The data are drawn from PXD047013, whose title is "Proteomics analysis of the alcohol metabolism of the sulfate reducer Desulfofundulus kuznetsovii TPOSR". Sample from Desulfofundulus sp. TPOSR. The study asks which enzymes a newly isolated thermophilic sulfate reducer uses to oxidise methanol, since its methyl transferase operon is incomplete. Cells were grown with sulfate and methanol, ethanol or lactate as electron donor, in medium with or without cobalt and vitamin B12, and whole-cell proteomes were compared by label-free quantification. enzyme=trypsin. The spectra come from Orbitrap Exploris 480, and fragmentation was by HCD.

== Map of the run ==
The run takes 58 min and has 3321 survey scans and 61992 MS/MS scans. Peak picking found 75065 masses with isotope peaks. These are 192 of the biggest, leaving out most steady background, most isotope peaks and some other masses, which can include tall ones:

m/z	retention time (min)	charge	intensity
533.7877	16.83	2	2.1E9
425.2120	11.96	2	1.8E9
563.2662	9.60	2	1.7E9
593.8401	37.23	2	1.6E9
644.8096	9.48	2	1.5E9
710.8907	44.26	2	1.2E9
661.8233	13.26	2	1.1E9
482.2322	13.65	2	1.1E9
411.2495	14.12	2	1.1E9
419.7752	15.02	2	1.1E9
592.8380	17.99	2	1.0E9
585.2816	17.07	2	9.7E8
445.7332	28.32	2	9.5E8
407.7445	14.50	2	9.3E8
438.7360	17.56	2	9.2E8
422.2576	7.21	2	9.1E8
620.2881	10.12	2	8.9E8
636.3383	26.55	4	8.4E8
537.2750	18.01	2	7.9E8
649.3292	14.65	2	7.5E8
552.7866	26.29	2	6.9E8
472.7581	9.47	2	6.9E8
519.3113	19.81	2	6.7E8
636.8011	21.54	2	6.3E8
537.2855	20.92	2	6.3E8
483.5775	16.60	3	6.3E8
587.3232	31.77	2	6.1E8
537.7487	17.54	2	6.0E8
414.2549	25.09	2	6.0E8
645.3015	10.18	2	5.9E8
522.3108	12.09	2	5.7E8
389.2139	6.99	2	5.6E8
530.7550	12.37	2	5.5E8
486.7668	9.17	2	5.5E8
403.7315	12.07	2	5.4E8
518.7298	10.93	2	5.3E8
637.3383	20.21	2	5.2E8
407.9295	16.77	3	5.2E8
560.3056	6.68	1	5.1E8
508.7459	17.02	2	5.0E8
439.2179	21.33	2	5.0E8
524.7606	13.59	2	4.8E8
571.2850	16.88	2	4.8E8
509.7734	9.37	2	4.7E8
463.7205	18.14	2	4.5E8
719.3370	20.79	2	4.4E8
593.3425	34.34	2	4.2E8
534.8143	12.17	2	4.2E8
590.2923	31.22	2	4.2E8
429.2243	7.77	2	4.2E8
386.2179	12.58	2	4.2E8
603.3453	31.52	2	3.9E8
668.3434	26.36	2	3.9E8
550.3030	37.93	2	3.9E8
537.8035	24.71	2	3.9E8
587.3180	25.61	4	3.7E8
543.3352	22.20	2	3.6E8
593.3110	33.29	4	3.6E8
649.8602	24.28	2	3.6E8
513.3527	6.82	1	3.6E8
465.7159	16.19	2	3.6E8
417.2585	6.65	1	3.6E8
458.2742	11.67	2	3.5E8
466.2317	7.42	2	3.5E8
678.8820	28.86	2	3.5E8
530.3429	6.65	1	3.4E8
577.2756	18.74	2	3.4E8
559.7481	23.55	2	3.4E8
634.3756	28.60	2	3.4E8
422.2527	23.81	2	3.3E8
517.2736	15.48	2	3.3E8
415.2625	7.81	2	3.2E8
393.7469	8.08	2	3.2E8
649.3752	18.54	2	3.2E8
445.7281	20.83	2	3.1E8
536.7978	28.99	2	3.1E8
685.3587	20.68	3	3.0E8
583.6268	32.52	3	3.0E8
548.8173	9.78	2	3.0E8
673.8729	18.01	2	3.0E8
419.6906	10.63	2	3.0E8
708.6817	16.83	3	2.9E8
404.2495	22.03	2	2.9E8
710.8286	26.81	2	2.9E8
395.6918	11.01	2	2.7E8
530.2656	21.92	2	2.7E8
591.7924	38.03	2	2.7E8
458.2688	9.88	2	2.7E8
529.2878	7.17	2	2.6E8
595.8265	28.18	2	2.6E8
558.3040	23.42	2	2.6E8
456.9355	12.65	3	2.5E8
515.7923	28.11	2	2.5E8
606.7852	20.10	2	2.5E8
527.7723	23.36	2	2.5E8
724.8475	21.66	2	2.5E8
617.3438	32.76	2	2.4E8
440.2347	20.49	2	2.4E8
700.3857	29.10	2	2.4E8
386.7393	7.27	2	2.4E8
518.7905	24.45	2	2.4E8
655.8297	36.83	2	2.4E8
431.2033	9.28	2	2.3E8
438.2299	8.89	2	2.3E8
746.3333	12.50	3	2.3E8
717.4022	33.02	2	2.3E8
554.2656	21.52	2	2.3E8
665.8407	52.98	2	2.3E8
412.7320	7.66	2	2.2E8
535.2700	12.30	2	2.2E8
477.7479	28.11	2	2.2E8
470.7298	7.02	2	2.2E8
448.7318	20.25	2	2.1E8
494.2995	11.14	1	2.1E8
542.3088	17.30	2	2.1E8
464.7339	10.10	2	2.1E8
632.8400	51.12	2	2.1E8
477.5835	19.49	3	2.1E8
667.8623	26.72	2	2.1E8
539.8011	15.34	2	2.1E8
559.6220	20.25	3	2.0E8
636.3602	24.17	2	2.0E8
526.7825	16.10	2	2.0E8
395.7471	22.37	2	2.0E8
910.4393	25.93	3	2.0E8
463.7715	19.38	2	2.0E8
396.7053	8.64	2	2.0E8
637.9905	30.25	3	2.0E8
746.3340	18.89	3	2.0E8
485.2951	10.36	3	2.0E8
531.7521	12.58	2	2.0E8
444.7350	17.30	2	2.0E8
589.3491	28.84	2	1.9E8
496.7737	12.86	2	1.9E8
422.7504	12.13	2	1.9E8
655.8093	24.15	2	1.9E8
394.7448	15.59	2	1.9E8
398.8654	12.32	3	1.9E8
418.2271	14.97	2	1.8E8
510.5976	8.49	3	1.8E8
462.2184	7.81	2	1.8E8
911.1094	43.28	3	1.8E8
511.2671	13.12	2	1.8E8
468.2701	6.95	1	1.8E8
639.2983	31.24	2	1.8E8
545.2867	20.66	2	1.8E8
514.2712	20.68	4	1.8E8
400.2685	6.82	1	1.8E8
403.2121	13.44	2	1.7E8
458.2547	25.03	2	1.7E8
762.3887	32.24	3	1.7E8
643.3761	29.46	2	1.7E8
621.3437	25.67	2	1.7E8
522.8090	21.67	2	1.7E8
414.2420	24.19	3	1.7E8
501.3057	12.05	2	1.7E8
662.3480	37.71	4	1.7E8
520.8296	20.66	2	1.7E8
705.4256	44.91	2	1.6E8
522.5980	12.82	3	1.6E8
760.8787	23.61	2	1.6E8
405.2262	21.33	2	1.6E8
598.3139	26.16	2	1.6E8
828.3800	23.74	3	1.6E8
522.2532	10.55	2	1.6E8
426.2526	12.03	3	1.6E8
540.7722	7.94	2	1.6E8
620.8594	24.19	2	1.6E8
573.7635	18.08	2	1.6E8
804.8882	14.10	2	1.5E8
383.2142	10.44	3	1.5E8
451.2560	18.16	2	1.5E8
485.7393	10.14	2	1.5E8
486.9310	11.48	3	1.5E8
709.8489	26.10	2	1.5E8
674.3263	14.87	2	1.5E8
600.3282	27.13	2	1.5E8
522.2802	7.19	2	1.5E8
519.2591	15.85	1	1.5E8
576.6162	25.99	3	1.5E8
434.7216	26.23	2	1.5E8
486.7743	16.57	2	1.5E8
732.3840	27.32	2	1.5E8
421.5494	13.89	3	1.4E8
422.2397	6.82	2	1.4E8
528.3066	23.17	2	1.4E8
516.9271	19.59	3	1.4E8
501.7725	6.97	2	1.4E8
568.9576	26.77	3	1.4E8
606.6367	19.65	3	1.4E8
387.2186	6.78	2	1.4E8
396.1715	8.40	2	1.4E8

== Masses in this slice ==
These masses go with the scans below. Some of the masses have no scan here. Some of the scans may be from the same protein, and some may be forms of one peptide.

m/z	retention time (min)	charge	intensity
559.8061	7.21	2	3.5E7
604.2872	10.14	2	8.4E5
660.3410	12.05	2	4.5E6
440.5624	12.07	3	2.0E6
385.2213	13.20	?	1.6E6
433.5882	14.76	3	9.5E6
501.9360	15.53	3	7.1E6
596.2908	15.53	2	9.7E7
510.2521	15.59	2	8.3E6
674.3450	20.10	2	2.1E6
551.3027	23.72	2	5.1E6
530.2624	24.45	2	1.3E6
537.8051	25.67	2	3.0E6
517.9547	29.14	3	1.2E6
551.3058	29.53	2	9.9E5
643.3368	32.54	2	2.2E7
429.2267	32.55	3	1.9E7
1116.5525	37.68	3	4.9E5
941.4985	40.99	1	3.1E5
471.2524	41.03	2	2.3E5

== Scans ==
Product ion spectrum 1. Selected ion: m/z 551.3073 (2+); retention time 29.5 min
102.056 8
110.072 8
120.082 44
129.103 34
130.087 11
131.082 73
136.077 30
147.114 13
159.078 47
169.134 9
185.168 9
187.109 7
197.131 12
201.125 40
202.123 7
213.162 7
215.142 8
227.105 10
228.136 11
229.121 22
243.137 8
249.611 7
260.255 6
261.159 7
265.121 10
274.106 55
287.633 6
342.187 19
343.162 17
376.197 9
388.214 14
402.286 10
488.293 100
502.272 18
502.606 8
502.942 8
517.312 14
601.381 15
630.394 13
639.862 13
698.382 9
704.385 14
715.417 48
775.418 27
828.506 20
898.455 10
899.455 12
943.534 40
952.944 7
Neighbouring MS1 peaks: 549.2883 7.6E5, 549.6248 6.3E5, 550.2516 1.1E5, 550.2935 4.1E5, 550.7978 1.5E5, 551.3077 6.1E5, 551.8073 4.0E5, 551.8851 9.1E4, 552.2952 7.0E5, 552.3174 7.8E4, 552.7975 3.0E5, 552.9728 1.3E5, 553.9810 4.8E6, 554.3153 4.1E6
Matched peaks: 129.103 [y(1)-H2O] | 130.087 [y(1)-NH3] | 131.082 [a(2)] | 147.114 [y(1)] | 159.078 [b(2)] | 201.125 [internal DI-CO] | 228.136 [internal IN] | 229.121 [internal DI] | 274.106 [b(3)] | 342.187 [internal IPM] | 343.162 [internal DIN] | 488.293 [y(4)] | 601.381 [y(5)] | 715.417 [y(6)] | 828.506 [y(7)] | 943.534 [y(8)]
Likeliest peptide: SADINIPMIK (prob. 0.99)

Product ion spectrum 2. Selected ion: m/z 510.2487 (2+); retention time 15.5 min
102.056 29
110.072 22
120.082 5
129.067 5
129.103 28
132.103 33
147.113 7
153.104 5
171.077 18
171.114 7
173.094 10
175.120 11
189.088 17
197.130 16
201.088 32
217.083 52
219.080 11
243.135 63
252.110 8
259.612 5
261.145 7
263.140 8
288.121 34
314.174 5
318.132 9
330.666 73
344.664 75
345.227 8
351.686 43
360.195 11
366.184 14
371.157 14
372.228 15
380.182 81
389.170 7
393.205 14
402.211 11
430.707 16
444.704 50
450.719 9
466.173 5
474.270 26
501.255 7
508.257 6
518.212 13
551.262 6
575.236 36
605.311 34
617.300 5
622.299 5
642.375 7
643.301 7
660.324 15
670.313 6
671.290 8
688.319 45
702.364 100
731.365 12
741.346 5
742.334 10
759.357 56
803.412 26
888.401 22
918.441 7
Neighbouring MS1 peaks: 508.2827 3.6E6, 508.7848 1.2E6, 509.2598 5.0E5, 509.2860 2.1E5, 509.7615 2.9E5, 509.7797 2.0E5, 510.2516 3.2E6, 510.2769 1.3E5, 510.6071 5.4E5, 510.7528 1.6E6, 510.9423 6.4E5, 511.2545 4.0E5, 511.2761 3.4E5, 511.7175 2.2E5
Matched peaks: 102.056 [immonium E] | 175.120 [y(1)] | 189.088 [a(2)] | 217.083 [b(2)] | 318.132 [b(3)] | 345.227 [y(3)] | 351.686 [y(6)²⁺] | 393.205 [y(7)-H2O²⁺] | 402.211 [y(7)²⁺] | 450.719 [y(8)-H2O²⁺] | 474.270 [y(4)] | 605.311 [y(5)] | 702.364 [y(6)] | 803.412 [y(7)] | 918.441 [y(8)]
Likeliest peptide: TDTPMEVAR (prob. 0.99)

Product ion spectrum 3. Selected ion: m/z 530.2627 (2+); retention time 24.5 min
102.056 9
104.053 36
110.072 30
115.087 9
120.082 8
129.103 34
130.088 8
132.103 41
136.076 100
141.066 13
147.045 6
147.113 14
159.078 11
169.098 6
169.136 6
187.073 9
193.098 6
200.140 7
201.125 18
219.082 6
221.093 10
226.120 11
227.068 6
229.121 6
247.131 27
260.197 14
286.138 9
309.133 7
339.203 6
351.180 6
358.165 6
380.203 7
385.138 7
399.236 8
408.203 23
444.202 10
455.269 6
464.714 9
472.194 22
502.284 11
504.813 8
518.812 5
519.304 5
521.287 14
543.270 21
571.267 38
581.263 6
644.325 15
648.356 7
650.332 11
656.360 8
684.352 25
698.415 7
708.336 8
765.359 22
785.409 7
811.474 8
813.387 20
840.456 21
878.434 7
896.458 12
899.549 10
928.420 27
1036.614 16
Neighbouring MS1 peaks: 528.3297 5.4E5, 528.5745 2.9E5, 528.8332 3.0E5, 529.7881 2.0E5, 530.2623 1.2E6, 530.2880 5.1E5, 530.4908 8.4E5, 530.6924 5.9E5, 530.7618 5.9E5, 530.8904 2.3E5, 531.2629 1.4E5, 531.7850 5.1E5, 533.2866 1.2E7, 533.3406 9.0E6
Matched peaks: 102.056 [immonium E] | 110.072 [immonium H] | 132.103 [y(1)] | 136.076 [immonium Y] | 193.098 [a(2)] | 221.093 [b(2)] | 229.121 [y(2)-H2O] | 247.131 [y(2)] | 286.138 [b(6)²⁺] | 309.133 [internal GGGH] | 351.180 [internal GGHV] | 358.165 [y(3)-H2O] | 444.202 [a(5)] | 464.714 [b(9)²⁺] | 472.194 [b(5)] | 543.270 [a(6)] | 571.267 [b(6)] | 656.360 [a(7)] | 684.352 [b(7)] | 813.387 [b(8)] | 878.434 [y(9)-H2O] | 896.458 [y(9)] | 928.420 [b(9)]
Likeliest peptide: YGGGHVIEDL (prob. 0.99)

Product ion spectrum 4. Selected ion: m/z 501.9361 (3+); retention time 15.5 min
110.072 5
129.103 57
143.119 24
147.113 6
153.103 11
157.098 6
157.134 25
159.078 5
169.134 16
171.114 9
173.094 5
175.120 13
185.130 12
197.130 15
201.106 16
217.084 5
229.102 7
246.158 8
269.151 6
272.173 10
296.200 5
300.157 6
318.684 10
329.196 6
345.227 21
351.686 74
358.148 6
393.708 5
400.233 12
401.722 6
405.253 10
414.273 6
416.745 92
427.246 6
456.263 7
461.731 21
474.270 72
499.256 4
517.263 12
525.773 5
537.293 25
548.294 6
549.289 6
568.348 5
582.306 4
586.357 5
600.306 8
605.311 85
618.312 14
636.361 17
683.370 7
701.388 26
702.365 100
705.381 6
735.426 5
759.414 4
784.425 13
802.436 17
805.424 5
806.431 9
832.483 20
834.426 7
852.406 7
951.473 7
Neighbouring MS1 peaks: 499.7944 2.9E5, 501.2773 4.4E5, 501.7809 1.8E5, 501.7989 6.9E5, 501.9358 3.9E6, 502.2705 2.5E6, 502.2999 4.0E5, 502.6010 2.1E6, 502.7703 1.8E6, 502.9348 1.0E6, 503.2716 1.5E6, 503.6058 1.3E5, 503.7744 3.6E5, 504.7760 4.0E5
Against scan 2, this peptide measures about 484.30 Da heavier. The peaks in common include that scan's y(1), y(3), y(4), y(5), y(6) and y(6)²⁺. Moved by the same mass: that scan's b(2) to 701.388 (b(7) here), b(3) to 802.436 (b(8) here).
Matched peaks: 143.119 [internal VA-CO] | 157.134 [a(2)] | 171.114 [internal VA] | 173.094 [internal TA] | 175.120 [y(1)] | 185.130 [b(2)] | 201.106 [internal PM-CO] | 217.084 [internal TD] | 229.102 [internal PM] | 246.158 [y(2)] | 296.200 [b(3)-NH3] | 300.157 [internal EVA] | 345.227 [y(3)] | 351.686 [y(6)²⁺] | 358.148 [internal PME] | 401.722 [b(8)²⁺] | 414.273 [b(4)] | 456.263 [y(4)-H2O] | 474.270 [y(4)] | 568.348 [b(6)-H2O] | 586.357 [b(6)] | 605.311 [y(5)] | 683.370 [b(7)-H2O] | 701.388 [b(7)] | 702.365 [y(6)] | 784.425 [b(8)-H2O] | 802.436 [b(8)]
Likeliest peptide: ALKTATDTPMEVAR (prob. 0.99)

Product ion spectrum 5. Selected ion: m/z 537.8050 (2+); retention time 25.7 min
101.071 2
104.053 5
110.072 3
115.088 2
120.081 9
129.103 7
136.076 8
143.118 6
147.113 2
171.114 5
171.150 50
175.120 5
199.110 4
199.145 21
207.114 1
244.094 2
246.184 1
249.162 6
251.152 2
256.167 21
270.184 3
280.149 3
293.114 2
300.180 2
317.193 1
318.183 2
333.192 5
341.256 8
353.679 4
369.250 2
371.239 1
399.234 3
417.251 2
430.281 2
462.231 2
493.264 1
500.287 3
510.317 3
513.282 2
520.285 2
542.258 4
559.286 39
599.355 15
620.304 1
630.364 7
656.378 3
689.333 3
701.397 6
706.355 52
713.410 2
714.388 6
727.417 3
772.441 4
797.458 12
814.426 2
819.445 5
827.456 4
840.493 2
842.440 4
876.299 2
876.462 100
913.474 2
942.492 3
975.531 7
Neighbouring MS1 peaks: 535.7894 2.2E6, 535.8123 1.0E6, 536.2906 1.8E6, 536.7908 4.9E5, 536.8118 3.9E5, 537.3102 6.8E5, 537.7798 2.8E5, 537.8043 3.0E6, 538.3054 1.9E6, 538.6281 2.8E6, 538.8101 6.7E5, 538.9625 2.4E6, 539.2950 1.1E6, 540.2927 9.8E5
Matched peaks: 120.081 [immonium F] | 143.118 [internal GI-CO] | 171.114 [internal GI] | 171.150 [a(2)] | 175.120 [y(1)] | 199.145 [b(2)] | 256.167 [b(3)] | 270.184 [internal VGI] | 280.149 [y(5)²⁺] | 318.183 [internal GIF] | 333.192 [y(3)] | 341.256 [a(4)] | 353.679 [y(6)²⁺] | 369.250 [b(4)] | 417.251 [internal VGIF] | 462.231 [y(4)] | 542.258 [y(5)-NH3] | 559.286 [y(5)] | 689.333 [y(6)-NH3] | 706.355 [y(6)] | 819.445 [y(7)] | 876.462 [y(8)] | 975.531 [y(9)]
Likeliest peptide: VVGIFPEGTR (prob. 0.99)

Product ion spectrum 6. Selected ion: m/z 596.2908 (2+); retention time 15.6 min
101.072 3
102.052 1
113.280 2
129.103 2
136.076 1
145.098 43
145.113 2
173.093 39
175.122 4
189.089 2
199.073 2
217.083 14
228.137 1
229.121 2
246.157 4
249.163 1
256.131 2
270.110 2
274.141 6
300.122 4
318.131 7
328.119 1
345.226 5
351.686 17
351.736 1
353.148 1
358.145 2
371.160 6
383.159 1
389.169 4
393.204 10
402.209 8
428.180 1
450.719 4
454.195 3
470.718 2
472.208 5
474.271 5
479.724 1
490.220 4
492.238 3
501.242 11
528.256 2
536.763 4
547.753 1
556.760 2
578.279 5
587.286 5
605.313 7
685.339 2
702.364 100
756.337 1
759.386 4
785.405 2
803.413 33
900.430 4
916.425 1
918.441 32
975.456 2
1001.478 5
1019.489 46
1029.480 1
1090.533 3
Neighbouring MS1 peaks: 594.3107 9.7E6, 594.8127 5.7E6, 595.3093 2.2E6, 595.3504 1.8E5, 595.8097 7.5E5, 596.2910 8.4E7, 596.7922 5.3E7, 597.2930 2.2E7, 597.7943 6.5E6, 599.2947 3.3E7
Relative to scan 2, the neutral mass is about 172.08 Da heavier. Recurring here: scan 2's y(3), y(4), y(5), y(6), y(6)²⁺, y(7), y(7)²⁺ and y(8). Moved by the same mass: scan 2's b(2) to 389.169 (b(4) here), b(3) to 490.220 (b(5) here).
Matched peaks: 145.098 [a(2)] | 173.093 [b(2)] | 175.122 [y(1)] | 189.089 [internal TD-CO] | 199.073 [internal TD-H2O] | 217.083 [internal TD] | 229.121 [internal EV] | 246.157 [y(2)] | 256.131 [b(3)-H2O] | 274.141 [b(3)] | 300.122 [internal TDT-H2O] | 318.131 [internal TDT] | 345.226 [y(3)] | 351.686 [y(6)²⁺] | 358.145 [internal PME] | 371.160 [b(4)-H2O] | 389.169 [b(4)] | 393.204 [y(7)-H2O²⁺] | 402.209 [y(7)²⁺] | 450.719 [y(8)-H2O²⁺] | 472.208 [b(5)-H2O] | 474.271 [y(4)] | 490.220 [b(5)] | 501.242 [y(9)-H2O²⁺] | 536.763 [y(10)-H2O²⁺] | 587.286 [p-H2O²⁺] | 605.313 [y(5)] | 685.339 [y(6)-NH3] | 702.364 [y(6)] | 785.405 [y(7)-H2O] | 803.413 [y(7)] | 900.430 [y(8)-H2O] | 918.441 [y(8)] | 1001.478 [y(9)-H2O] | 1019.489 [y(9)] | 1090.533 [y(10)]
Likeliest peptide: TATDTPMEVAR (prob. 0.99)

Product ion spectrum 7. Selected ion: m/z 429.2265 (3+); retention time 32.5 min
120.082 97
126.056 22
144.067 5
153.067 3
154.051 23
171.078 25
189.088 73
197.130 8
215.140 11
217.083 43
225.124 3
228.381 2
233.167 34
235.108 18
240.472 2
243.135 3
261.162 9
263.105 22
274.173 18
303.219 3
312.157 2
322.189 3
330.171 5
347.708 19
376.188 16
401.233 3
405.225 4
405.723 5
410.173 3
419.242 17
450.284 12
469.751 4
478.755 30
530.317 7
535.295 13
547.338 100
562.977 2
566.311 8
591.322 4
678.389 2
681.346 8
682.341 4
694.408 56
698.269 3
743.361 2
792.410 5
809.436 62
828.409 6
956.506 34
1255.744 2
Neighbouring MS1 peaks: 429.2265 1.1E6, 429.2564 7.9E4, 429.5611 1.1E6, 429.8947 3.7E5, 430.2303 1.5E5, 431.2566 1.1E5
Matched peaks: 120.082 [immonium F] | 189.088 [a(2)] | 215.140 [internal EI-CO] | 217.083 [b(2)] | 225.124 [internal EI-H2O] | 233.167 [internal IF-CO] | 235.108 [internal FD-CO] | 243.135 [internal EI] | 261.162 [internal IF] | 263.105 [internal FD] | 274.173 [y(4)²⁺] | 303.219 [y(2)] | 312.157 [b(3)-H2O] | 330.171 [b(3)] | 347.708 [y(5)²⁺] | 376.188 [internal IFD] | 401.233 [internal PFR] | 405.225 [y(6)²⁺] | 410.173 [internal FDF] | 450.284 [y(3)] | 469.751 [y(7)-H2O²⁺] | 478.755 [y(7)²⁺] | 530.317 [y(4)-NH3] | 535.295 [y(8)²⁺] | 547.338 [y(4)] | 694.408 [y(5)] | 792.410 [y(6)-NH3] | 809.436 [y(6)] | 956.506 [y(7)]
Likeliest peptide: SEIFDFPFRK (prob. 0.99)

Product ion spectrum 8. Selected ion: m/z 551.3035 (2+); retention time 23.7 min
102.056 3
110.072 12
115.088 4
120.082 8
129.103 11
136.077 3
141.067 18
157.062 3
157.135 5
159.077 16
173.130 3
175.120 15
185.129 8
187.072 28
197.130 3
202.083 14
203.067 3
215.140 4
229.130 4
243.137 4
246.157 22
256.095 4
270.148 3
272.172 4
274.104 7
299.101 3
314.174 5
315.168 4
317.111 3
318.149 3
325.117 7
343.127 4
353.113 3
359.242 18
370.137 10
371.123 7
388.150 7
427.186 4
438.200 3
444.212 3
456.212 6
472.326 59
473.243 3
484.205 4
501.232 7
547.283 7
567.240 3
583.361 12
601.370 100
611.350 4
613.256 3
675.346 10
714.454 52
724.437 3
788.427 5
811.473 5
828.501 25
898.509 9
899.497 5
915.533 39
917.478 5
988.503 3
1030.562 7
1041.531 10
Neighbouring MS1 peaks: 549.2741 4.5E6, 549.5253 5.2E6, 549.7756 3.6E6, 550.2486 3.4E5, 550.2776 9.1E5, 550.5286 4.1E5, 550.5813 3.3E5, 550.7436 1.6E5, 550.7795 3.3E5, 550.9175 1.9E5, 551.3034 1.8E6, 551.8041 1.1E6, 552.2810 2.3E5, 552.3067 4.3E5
Matched peaks: 102.056 [immonium E] | 157.135 [internal IA-CO] | 159.077 [a(2)] | 175.120 [y(1)] | 185.129 [internal IA] | 187.072 [b(2)] | 202.083 [internal SN] | 203.067 [internal DS] | 215.140 [internal LE-CO] | 229.130 [y(2)-NH3] | 243.137 [internal LE] | 246.157 [y(2)] | 256.095 [b(3)-H2O] | 274.104 [b(3)] | 299.101 [internal DSN-H2O] | 315.168 [internal SNL] | 317.111 [internal DSN] | 359.242 [y(3)] | 370.137 [b(4)-H2O] | 371.123 [b(4)-NH3] | 388.150 [b(4)] | 444.212 [internal SNLE] | 472.326 [y(4)] | 484.205 [b(5)-NH3] | 501.232 [b(5)] | 583.361 [y(5)-H2O] | 601.370 [y(5)] | 613.256 [b(6)-NH3] | 714.454 [y(6)] | 811.473 [y(7)-NH3] | 828.501 [y(7)] | 898.509 [y(8)-NH3] | 915.533 [y(8)] | 1030.562 [y(9)]
Likeliest peptide: ADSNLELIAR (prob. 0.99)

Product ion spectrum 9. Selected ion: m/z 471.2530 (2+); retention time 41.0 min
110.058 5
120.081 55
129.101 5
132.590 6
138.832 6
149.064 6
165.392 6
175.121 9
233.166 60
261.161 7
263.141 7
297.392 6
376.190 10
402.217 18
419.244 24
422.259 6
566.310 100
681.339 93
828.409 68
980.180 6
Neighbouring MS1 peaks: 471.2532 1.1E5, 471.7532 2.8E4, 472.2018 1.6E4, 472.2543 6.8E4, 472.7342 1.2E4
Matched peaks: 120.081 [immonium F] | 175.121 [y(1)] | 233.166 [a(2)] | 261.161 [b(2)] | 376.190 [b(3)] | 402.217 [y(3)-NH3] | 419.244 [y(3)] | 566.310 [y(4)] | 681.339 [y(5)] | 828.409 [y(6)]
Likeliest peptide: IFDFPFR (prob. 0.99)

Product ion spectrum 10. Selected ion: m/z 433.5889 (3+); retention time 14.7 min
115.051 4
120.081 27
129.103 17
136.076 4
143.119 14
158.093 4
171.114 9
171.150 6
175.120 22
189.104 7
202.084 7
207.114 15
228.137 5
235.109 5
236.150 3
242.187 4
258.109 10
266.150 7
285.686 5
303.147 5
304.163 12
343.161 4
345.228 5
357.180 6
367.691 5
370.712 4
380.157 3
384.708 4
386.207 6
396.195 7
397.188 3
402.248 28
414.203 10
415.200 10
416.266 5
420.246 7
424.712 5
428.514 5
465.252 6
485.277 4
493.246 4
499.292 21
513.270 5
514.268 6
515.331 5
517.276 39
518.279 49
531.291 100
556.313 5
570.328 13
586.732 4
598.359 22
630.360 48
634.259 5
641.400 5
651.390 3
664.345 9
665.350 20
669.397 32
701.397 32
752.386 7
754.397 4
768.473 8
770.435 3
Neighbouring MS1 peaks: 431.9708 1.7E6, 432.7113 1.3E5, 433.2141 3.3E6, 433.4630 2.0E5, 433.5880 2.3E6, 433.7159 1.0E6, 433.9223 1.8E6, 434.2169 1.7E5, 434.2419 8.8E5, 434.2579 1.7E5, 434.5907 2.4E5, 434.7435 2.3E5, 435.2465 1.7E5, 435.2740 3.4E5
Matched peaks: 143.119 [internal AV-CO] | 158.093 [y(1)-NH3] | 171.114 [internal AV] | 175.120 [y(1)] | 228.137 [internal VQ] | 242.187 [b(2)] | 258.109 [internal QE] | 266.150 [y(4)²⁺] | 304.163 [y(2)] | 357.180 [internal VQE] | 386.207 [internal KDAA] | 415.200 [y(3)-NH3] | 499.292 [b(5)] | 514.268 [y(4)-NH3] | 531.291 [y(4)] | 598.359 [b(6)] | 630.360 [y(5)] | 641.400 [a(7)] | 651.390 [b(7)-H2O] | 669.397 [b(7)] | 701.397 [y(6)]
Likeliest peptide: LKDAAVAVVQER (prob. 0.99)

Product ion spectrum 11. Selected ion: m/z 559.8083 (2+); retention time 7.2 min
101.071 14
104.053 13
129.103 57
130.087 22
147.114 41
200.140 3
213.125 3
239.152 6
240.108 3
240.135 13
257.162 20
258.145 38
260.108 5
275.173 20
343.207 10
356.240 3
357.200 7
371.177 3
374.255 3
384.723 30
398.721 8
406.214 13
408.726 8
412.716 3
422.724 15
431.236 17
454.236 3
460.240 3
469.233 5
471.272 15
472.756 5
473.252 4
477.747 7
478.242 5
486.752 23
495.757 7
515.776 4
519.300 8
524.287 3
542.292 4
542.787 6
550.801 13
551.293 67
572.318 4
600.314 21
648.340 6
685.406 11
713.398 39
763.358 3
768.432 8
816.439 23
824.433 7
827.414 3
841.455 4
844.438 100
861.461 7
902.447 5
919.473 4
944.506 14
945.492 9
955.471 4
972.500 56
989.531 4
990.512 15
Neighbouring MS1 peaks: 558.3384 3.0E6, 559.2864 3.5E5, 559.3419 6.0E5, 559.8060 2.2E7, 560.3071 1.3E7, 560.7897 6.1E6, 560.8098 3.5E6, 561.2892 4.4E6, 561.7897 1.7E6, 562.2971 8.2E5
Matched peaks: 101.071 [immonium Q] | 104.053 [immonium M] | 129.103 [y(1)-H2O] | 130.087 [y(1)-NH3] | 147.114 [y(1)] | 200.140 [b(2)] | 257.162 [y(2)-H2O] | 258.145 [y(2)-NH3] | 260.108 [internal MQ] | 275.173 [y(2)] | 356.240 [b(3)] | 357.200 [b(6)²⁺] | 406.214 [y(3)] | 422.724 [b(7)²⁺] | 460.240 [y(7)²⁺] | 471.272 [b(4)] | 477.747 [b(8)-H2O²⁺] | 478.242 [b(8)-NH3²⁺] | 486.752 [b(8)²⁺] | 515.776 [y(8)-NH3²⁺] | 519.300 [y(4)] | 524.287 [y(8)²⁺] | 550.801 [p-H2O²⁺] | 551.293 [p-NH3²⁺] | 572.318 [a(5)] | 600.314 [b(5)] | 648.340 [y(5)] | 685.406 [a(6)] | 713.398 [b(6)] | 816.439 [a(7)] | 827.414 [b(7)-NH3] | 844.438 [b(7)] | 902.447 [y(7)-NH3] | 919.473 [y(7)] | 944.506 [a(8)] | 955.471 [b(8)-NH3] | 972.500 [b(8)]
Likeliest peptide: AKRDELMQK (prob. 0.99)

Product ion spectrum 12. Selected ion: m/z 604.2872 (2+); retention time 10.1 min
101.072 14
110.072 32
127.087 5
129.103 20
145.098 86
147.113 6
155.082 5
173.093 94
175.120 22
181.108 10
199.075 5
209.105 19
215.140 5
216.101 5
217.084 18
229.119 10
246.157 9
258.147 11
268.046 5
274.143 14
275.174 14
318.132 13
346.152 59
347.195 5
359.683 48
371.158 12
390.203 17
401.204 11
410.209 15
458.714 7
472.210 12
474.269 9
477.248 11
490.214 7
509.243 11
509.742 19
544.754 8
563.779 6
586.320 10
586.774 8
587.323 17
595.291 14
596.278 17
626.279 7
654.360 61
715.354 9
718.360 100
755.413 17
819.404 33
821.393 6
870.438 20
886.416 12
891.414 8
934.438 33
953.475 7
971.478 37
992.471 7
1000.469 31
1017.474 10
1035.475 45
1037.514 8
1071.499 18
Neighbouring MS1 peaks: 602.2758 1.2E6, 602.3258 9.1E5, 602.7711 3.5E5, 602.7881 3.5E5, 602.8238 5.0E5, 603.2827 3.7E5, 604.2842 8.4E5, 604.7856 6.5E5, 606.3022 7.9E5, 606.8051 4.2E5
Relative to scan 6, the neutral mass is about 15.99 Da heavier. Shared peaks include that scan's b(2), b(3), b(5), y(1), y(2) and y(4). Moved by the same mass, divided by the ion's charge: scan 6's y(6) to 718.360, y(6)²⁺ to 359.683, y(7) to 819.404, y(7)²⁺ to 410.209, y(8) to 934.438.
Matched peaks: 145.098 [a(2)] | 155.082 [b(2)-H2O] | 173.093 [b(2)] | 175.120 [y(1)] | 217.084 [internal TD] | 229.119 [internal EV] | 246.157 [y(2)] | 274.143 [b(3)] | 318.132 [internal TDT] | 359.683 [y(6)²⁺] | 371.158 [b(4)-H2O] | 401.204 [y(7)-H2O²⁺] | 410.209 [y(7)²⁺] | 458.714 [y(8)-H2O²⁺] | 472.210 [b(5)-H2O] | 474.269 [y(4)] | 490.214 [b(5)] | 509.243 [y(9)-H2O²⁺] | 544.754 [y(10)-H2O²⁺] | 595.291 [p-H2O²⁺] | 654.360 [y(6)-CH4SO] | 718.360 [y(6)] | 755.413 [y(7)-CH4SO] | 819.404 [y(7)] | 870.438 [y(8)-CH4SO] | 934.438 [y(8)] | 971.478 [y(9)-CH4SO] | 1017.474 [y(9)-H2O] | 1035.475 [y(9)]
Likeliest peptide: TATDTPM(ox)EVAR (prob. 0.99)

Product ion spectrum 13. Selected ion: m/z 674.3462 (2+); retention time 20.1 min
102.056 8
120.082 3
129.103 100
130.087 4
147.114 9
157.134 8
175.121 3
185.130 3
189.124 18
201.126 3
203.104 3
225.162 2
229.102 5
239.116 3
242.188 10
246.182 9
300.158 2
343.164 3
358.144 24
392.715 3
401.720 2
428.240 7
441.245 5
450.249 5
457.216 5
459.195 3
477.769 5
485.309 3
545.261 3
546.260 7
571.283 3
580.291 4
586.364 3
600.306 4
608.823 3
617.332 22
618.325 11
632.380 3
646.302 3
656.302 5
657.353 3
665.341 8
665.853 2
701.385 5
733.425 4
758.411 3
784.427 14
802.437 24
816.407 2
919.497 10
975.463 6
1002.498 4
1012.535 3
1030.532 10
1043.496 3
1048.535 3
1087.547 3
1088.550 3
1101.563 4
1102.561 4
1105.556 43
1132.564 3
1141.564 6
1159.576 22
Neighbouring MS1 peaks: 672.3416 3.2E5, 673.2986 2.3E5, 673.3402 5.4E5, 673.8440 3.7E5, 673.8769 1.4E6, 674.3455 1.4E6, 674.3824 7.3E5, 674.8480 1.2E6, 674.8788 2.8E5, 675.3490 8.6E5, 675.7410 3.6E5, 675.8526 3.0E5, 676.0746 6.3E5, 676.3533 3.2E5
Against scan 4, this peptide measures about 156.11 Da lighter. Shared peaks include that scan's b(2), b(6), b(7), b(8) and b(8)²⁺. Moved by the same mass: that scan's y(3) to 189.124 (y(2) here), y(6) to 546.260 (y(5) here).
Matched peaks: 102.056 [immonium E] | 157.134 [a(2)] | 185.130 [b(2)] | 189.124 [y(2)] | 300.158 [y(3)-H2O] | 358.144 [internal PME] | 392.715 [b(8)-H2O²⁺] | 401.720 [b(8)²⁺] | 441.245 [b(9)-H2O²⁺] | 450.249 [b(9)²⁺] | 457.216 [internal PMEV] | 459.195 [internal TPME] | 485.309 [b(5)] | 546.260 [y(5)] | 571.283 [b(11)-H2O²⁺] | 580.291 [b(11)²⁺] | 586.364 [b(6)] | 665.341 [p-H2O²⁺] | 701.385 [b(7)] | 784.427 [b(8)-H2O] | 802.437 [b(8)] | 1030.532 [b(10)] | 1141.564 [b(11)-H2O] | 1159.576 [b(11)]
Likeliest peptide: ALKTATDTPMEVA (prob. 0.99)

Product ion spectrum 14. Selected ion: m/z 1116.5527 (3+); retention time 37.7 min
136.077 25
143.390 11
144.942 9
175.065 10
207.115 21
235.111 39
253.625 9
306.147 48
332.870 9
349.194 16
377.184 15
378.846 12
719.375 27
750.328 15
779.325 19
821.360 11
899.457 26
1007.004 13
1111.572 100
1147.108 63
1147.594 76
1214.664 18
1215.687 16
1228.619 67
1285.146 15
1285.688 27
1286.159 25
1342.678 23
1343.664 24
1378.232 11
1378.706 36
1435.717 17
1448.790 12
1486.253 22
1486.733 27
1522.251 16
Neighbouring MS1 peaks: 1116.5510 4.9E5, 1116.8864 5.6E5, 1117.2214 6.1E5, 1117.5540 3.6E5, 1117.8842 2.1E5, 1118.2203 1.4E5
Matched peaks: 136.077 [immonium Y] | 207.115 [a(2)] | 235.111 [b(2)] | 306.147 [b(3)] | 377.184 [b(4)] | 719.375 [y(7)] | 779.325 [b(8)] | 899.457 [y(16)²⁺] | 1111.572 [y(20)²⁺] | 1147.108 [y(21)²⁺] | 1214.664 [y(11)] | 1228.619 [y(22)²⁺] | 1285.146 [y(23)²⁺] | 1342.678 [y(24)²⁺] | 1435.717 [b(14)] | 1448.790 [y(13)] | 1486.253 [y(27)²⁺]
Likeliest peptide: YAAATDADLYAPIVDYGEAYPNRKPGNLGYV (prob. 0.90)

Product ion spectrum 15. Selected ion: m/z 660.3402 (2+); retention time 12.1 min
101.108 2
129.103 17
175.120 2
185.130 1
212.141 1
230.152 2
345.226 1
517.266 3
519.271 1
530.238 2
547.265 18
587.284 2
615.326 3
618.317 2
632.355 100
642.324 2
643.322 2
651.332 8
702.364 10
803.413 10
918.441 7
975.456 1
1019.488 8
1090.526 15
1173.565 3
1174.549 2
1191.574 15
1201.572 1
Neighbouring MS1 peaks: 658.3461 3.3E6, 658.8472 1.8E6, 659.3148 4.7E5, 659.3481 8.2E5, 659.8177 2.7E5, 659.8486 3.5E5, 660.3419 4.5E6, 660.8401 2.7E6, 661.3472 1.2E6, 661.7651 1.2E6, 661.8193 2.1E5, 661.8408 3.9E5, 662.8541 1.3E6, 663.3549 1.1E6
Compared with scan 6, the neutral mass is about 128.10 Da heavier. The peaks in common include that scan's y(1), y(3), y(6), y(7), y(8), y(9) and y(10). Shifted by that mass: that scan's b(4) to 517.266 (b(5) here), b(5) to 618.317 (b(6) here).
Matched peaks: 101.108 [a(1)] | 175.120 [y(1)] | 212.141 [b(2)-H2O] | 230.152 [b(2)] | 345.226 [y(3)] | 517.266 [b(5)] | 587.284 [y(11)-H2O²⁺] | 618.317 [b(6)] | 651.332 [p-H2O²⁺] | 702.364 [y(6)] | 803.413 [y(7)] | 918.441 [y(8)] | 975.456 [b(9)] | 1019.488 [y(9)] | 1090.526 [y(10)] | 1173.565 [y(11)-H2O] | 1174.549 [y(11)-NH3] | 1191.574 [y(11)]
Likeliest peptide: KTATDTPMEVAR (prob. 0.99)

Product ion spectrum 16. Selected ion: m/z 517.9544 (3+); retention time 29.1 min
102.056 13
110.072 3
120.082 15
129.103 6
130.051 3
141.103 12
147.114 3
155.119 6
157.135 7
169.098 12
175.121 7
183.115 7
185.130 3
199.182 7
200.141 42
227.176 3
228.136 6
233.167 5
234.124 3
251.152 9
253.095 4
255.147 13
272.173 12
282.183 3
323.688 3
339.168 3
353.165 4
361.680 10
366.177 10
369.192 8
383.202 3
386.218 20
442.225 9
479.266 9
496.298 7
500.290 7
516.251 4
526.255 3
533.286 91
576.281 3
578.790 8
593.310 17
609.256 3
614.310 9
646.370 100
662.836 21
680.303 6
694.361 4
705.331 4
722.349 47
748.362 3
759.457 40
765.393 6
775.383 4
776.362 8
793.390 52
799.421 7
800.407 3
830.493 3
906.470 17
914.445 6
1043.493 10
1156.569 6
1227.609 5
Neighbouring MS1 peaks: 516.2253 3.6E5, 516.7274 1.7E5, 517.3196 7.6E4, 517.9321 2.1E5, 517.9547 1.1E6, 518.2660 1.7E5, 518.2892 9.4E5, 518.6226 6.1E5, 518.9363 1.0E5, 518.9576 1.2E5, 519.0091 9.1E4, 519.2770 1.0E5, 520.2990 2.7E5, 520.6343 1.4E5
Matched peaks: 102.056 [immonium E] | 110.072 [immonium H] | 120.082 [immonium F] | 157.135 [internal AI-CO] | 175.121 [y(1)] | 185.130 [internal AI] | 199.182 [internal IL-CO] | 200.141 [internal IN-CO] | 227.176 [internal IL] | 228.136 [internal IN] | 251.152 [b(2)] | 253.095 [internal HD] | 255.147 [y(2)-NH3] | 272.173 [y(2)] | 323.688 [y(5)²⁺] | 353.165 [b(6)-NH3²⁺] | 361.680 [b(6)²⁺] | 366.177 [b(3)] | 369.192 [y(3)-NH3] | 386.218 [y(3)] | 479.266 [b(4)] | 533.286 [y(4)] | 576.281 [b(5)-NH3] | 593.310 [b(5)] | 646.370 [y(5)] | 694.361 [a(6)] | 705.331 [b(6)-NH3] | 722.349 [b(6)] | 759.457 [y(6)] | 765.393 [a(7)] | 775.383 [b(7)-H2O] | 776.362 [b(7)-NH3] | 793.390 [b(7)] | 830.493 [y(7)] | 906.470 [b(8)]
Likeliest peptide: IHDINEAILFNPR (prob. 0.90)

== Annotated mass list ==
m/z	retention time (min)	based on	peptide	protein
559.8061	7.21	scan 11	AKRDELMQK	Formiminotetrahydrofolate cyclodeaminase (A0A1M6I5P9)
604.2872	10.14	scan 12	TATDTPM(ox)EVAR	Formiminotetrahydrofolate cyclodeaminase (A0A1M6I5P9)
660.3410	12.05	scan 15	KTATDTPMEVAR	Formiminotetrahydrofolate cyclodeaminase (A0A1M6I5P9)
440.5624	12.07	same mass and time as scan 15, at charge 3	KTATDTPMEVAR	Formiminotetrahydrofolate cyclodeaminase (A0A1M6I5P9)
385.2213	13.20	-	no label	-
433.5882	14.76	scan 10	LKDAAVAVVQER	Formiminotetrahydrofolate cyclodeaminase (A0A1M6I5P9)
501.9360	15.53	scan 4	ALKTATDTPMEVAR	Formiminotetrahydrofolate cyclodeaminase (A0A1M6I5P9)
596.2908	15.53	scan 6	TATDTPMEVAR	Formiminotetrahydrofolate cyclodeaminase (A0A1M6I5P9)
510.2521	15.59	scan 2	TDTPMEVAR	Formiminotetrahydrofolate cyclodeaminase (A0A1M6I5P9)
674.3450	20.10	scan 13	ALKTATDTPMEVA	Formiminotetrahydrofolate cyclodeaminase (A0A1M6I5P9)
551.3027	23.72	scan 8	ADSNLELIAR	thrB
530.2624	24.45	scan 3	YGGGHVIEDL	Uncharacterized conserved protein, DUF39 family (A0A1M6K6F4)
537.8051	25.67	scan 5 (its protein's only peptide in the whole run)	VVGIFPEGTR	1-acyl-sn-glycerol-3-phosphate acyltransferase (A0A6N7INV7) (rests on one peptide)
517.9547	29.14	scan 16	IHDINEAILFNPR	Uncharacterized conserved protein, DUF39 family (A0A1M6K6F4)
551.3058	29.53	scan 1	SADINIPMIK	Formiminotetrahydrofolate cyclodeaminase (A0A1M6I5P9)
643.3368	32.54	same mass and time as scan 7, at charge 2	SEIFDFPFRK	Formiminotetrahydrofolate cyclodeaminase (A0A1M6I5P9)
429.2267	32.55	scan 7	SEIFDFPFRK	Formiminotetrahydrofolate cyclodeaminase (A0A1M6I5P9)
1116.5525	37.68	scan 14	YAAATDADLYAPIVDYGEAYPNRKPGNLGYV	Uncharacterized conserved protein, DUF39 family (A0A1M6K6F4)
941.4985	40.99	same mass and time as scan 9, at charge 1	IFDFPFR	Formiminotetrahydrofolate cyclodeaminase (A0A1M6I5P9)
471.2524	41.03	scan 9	IFDFPFR	Formiminotetrahydrofolate cyclodeaminase (A0A1M6I5P9)

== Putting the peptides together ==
- Scans 1, 2, 4, 6, 7, 9, 10, 11, 12, 13 and 15: 10 peptides of Formiminotetrahydrofolate cyclodeaminase (SAMN02745219_02209, A0A1M6I5P9, Desulfofundulus thermosubterraneus). These scans cover residues 2-11, 103-125, 166-175 and 197-208 of its 210 residues.
- Scans 3, 14 and 16: 3 peptides of Uncharacterized conserved protein, DUF39 family (SAMN02745219_02792, A0A1M6K6F4, Desulfofundulus thermosubterraneus). These scans cover residues 113-122, 151-163 and 300-330 of its 397 residues.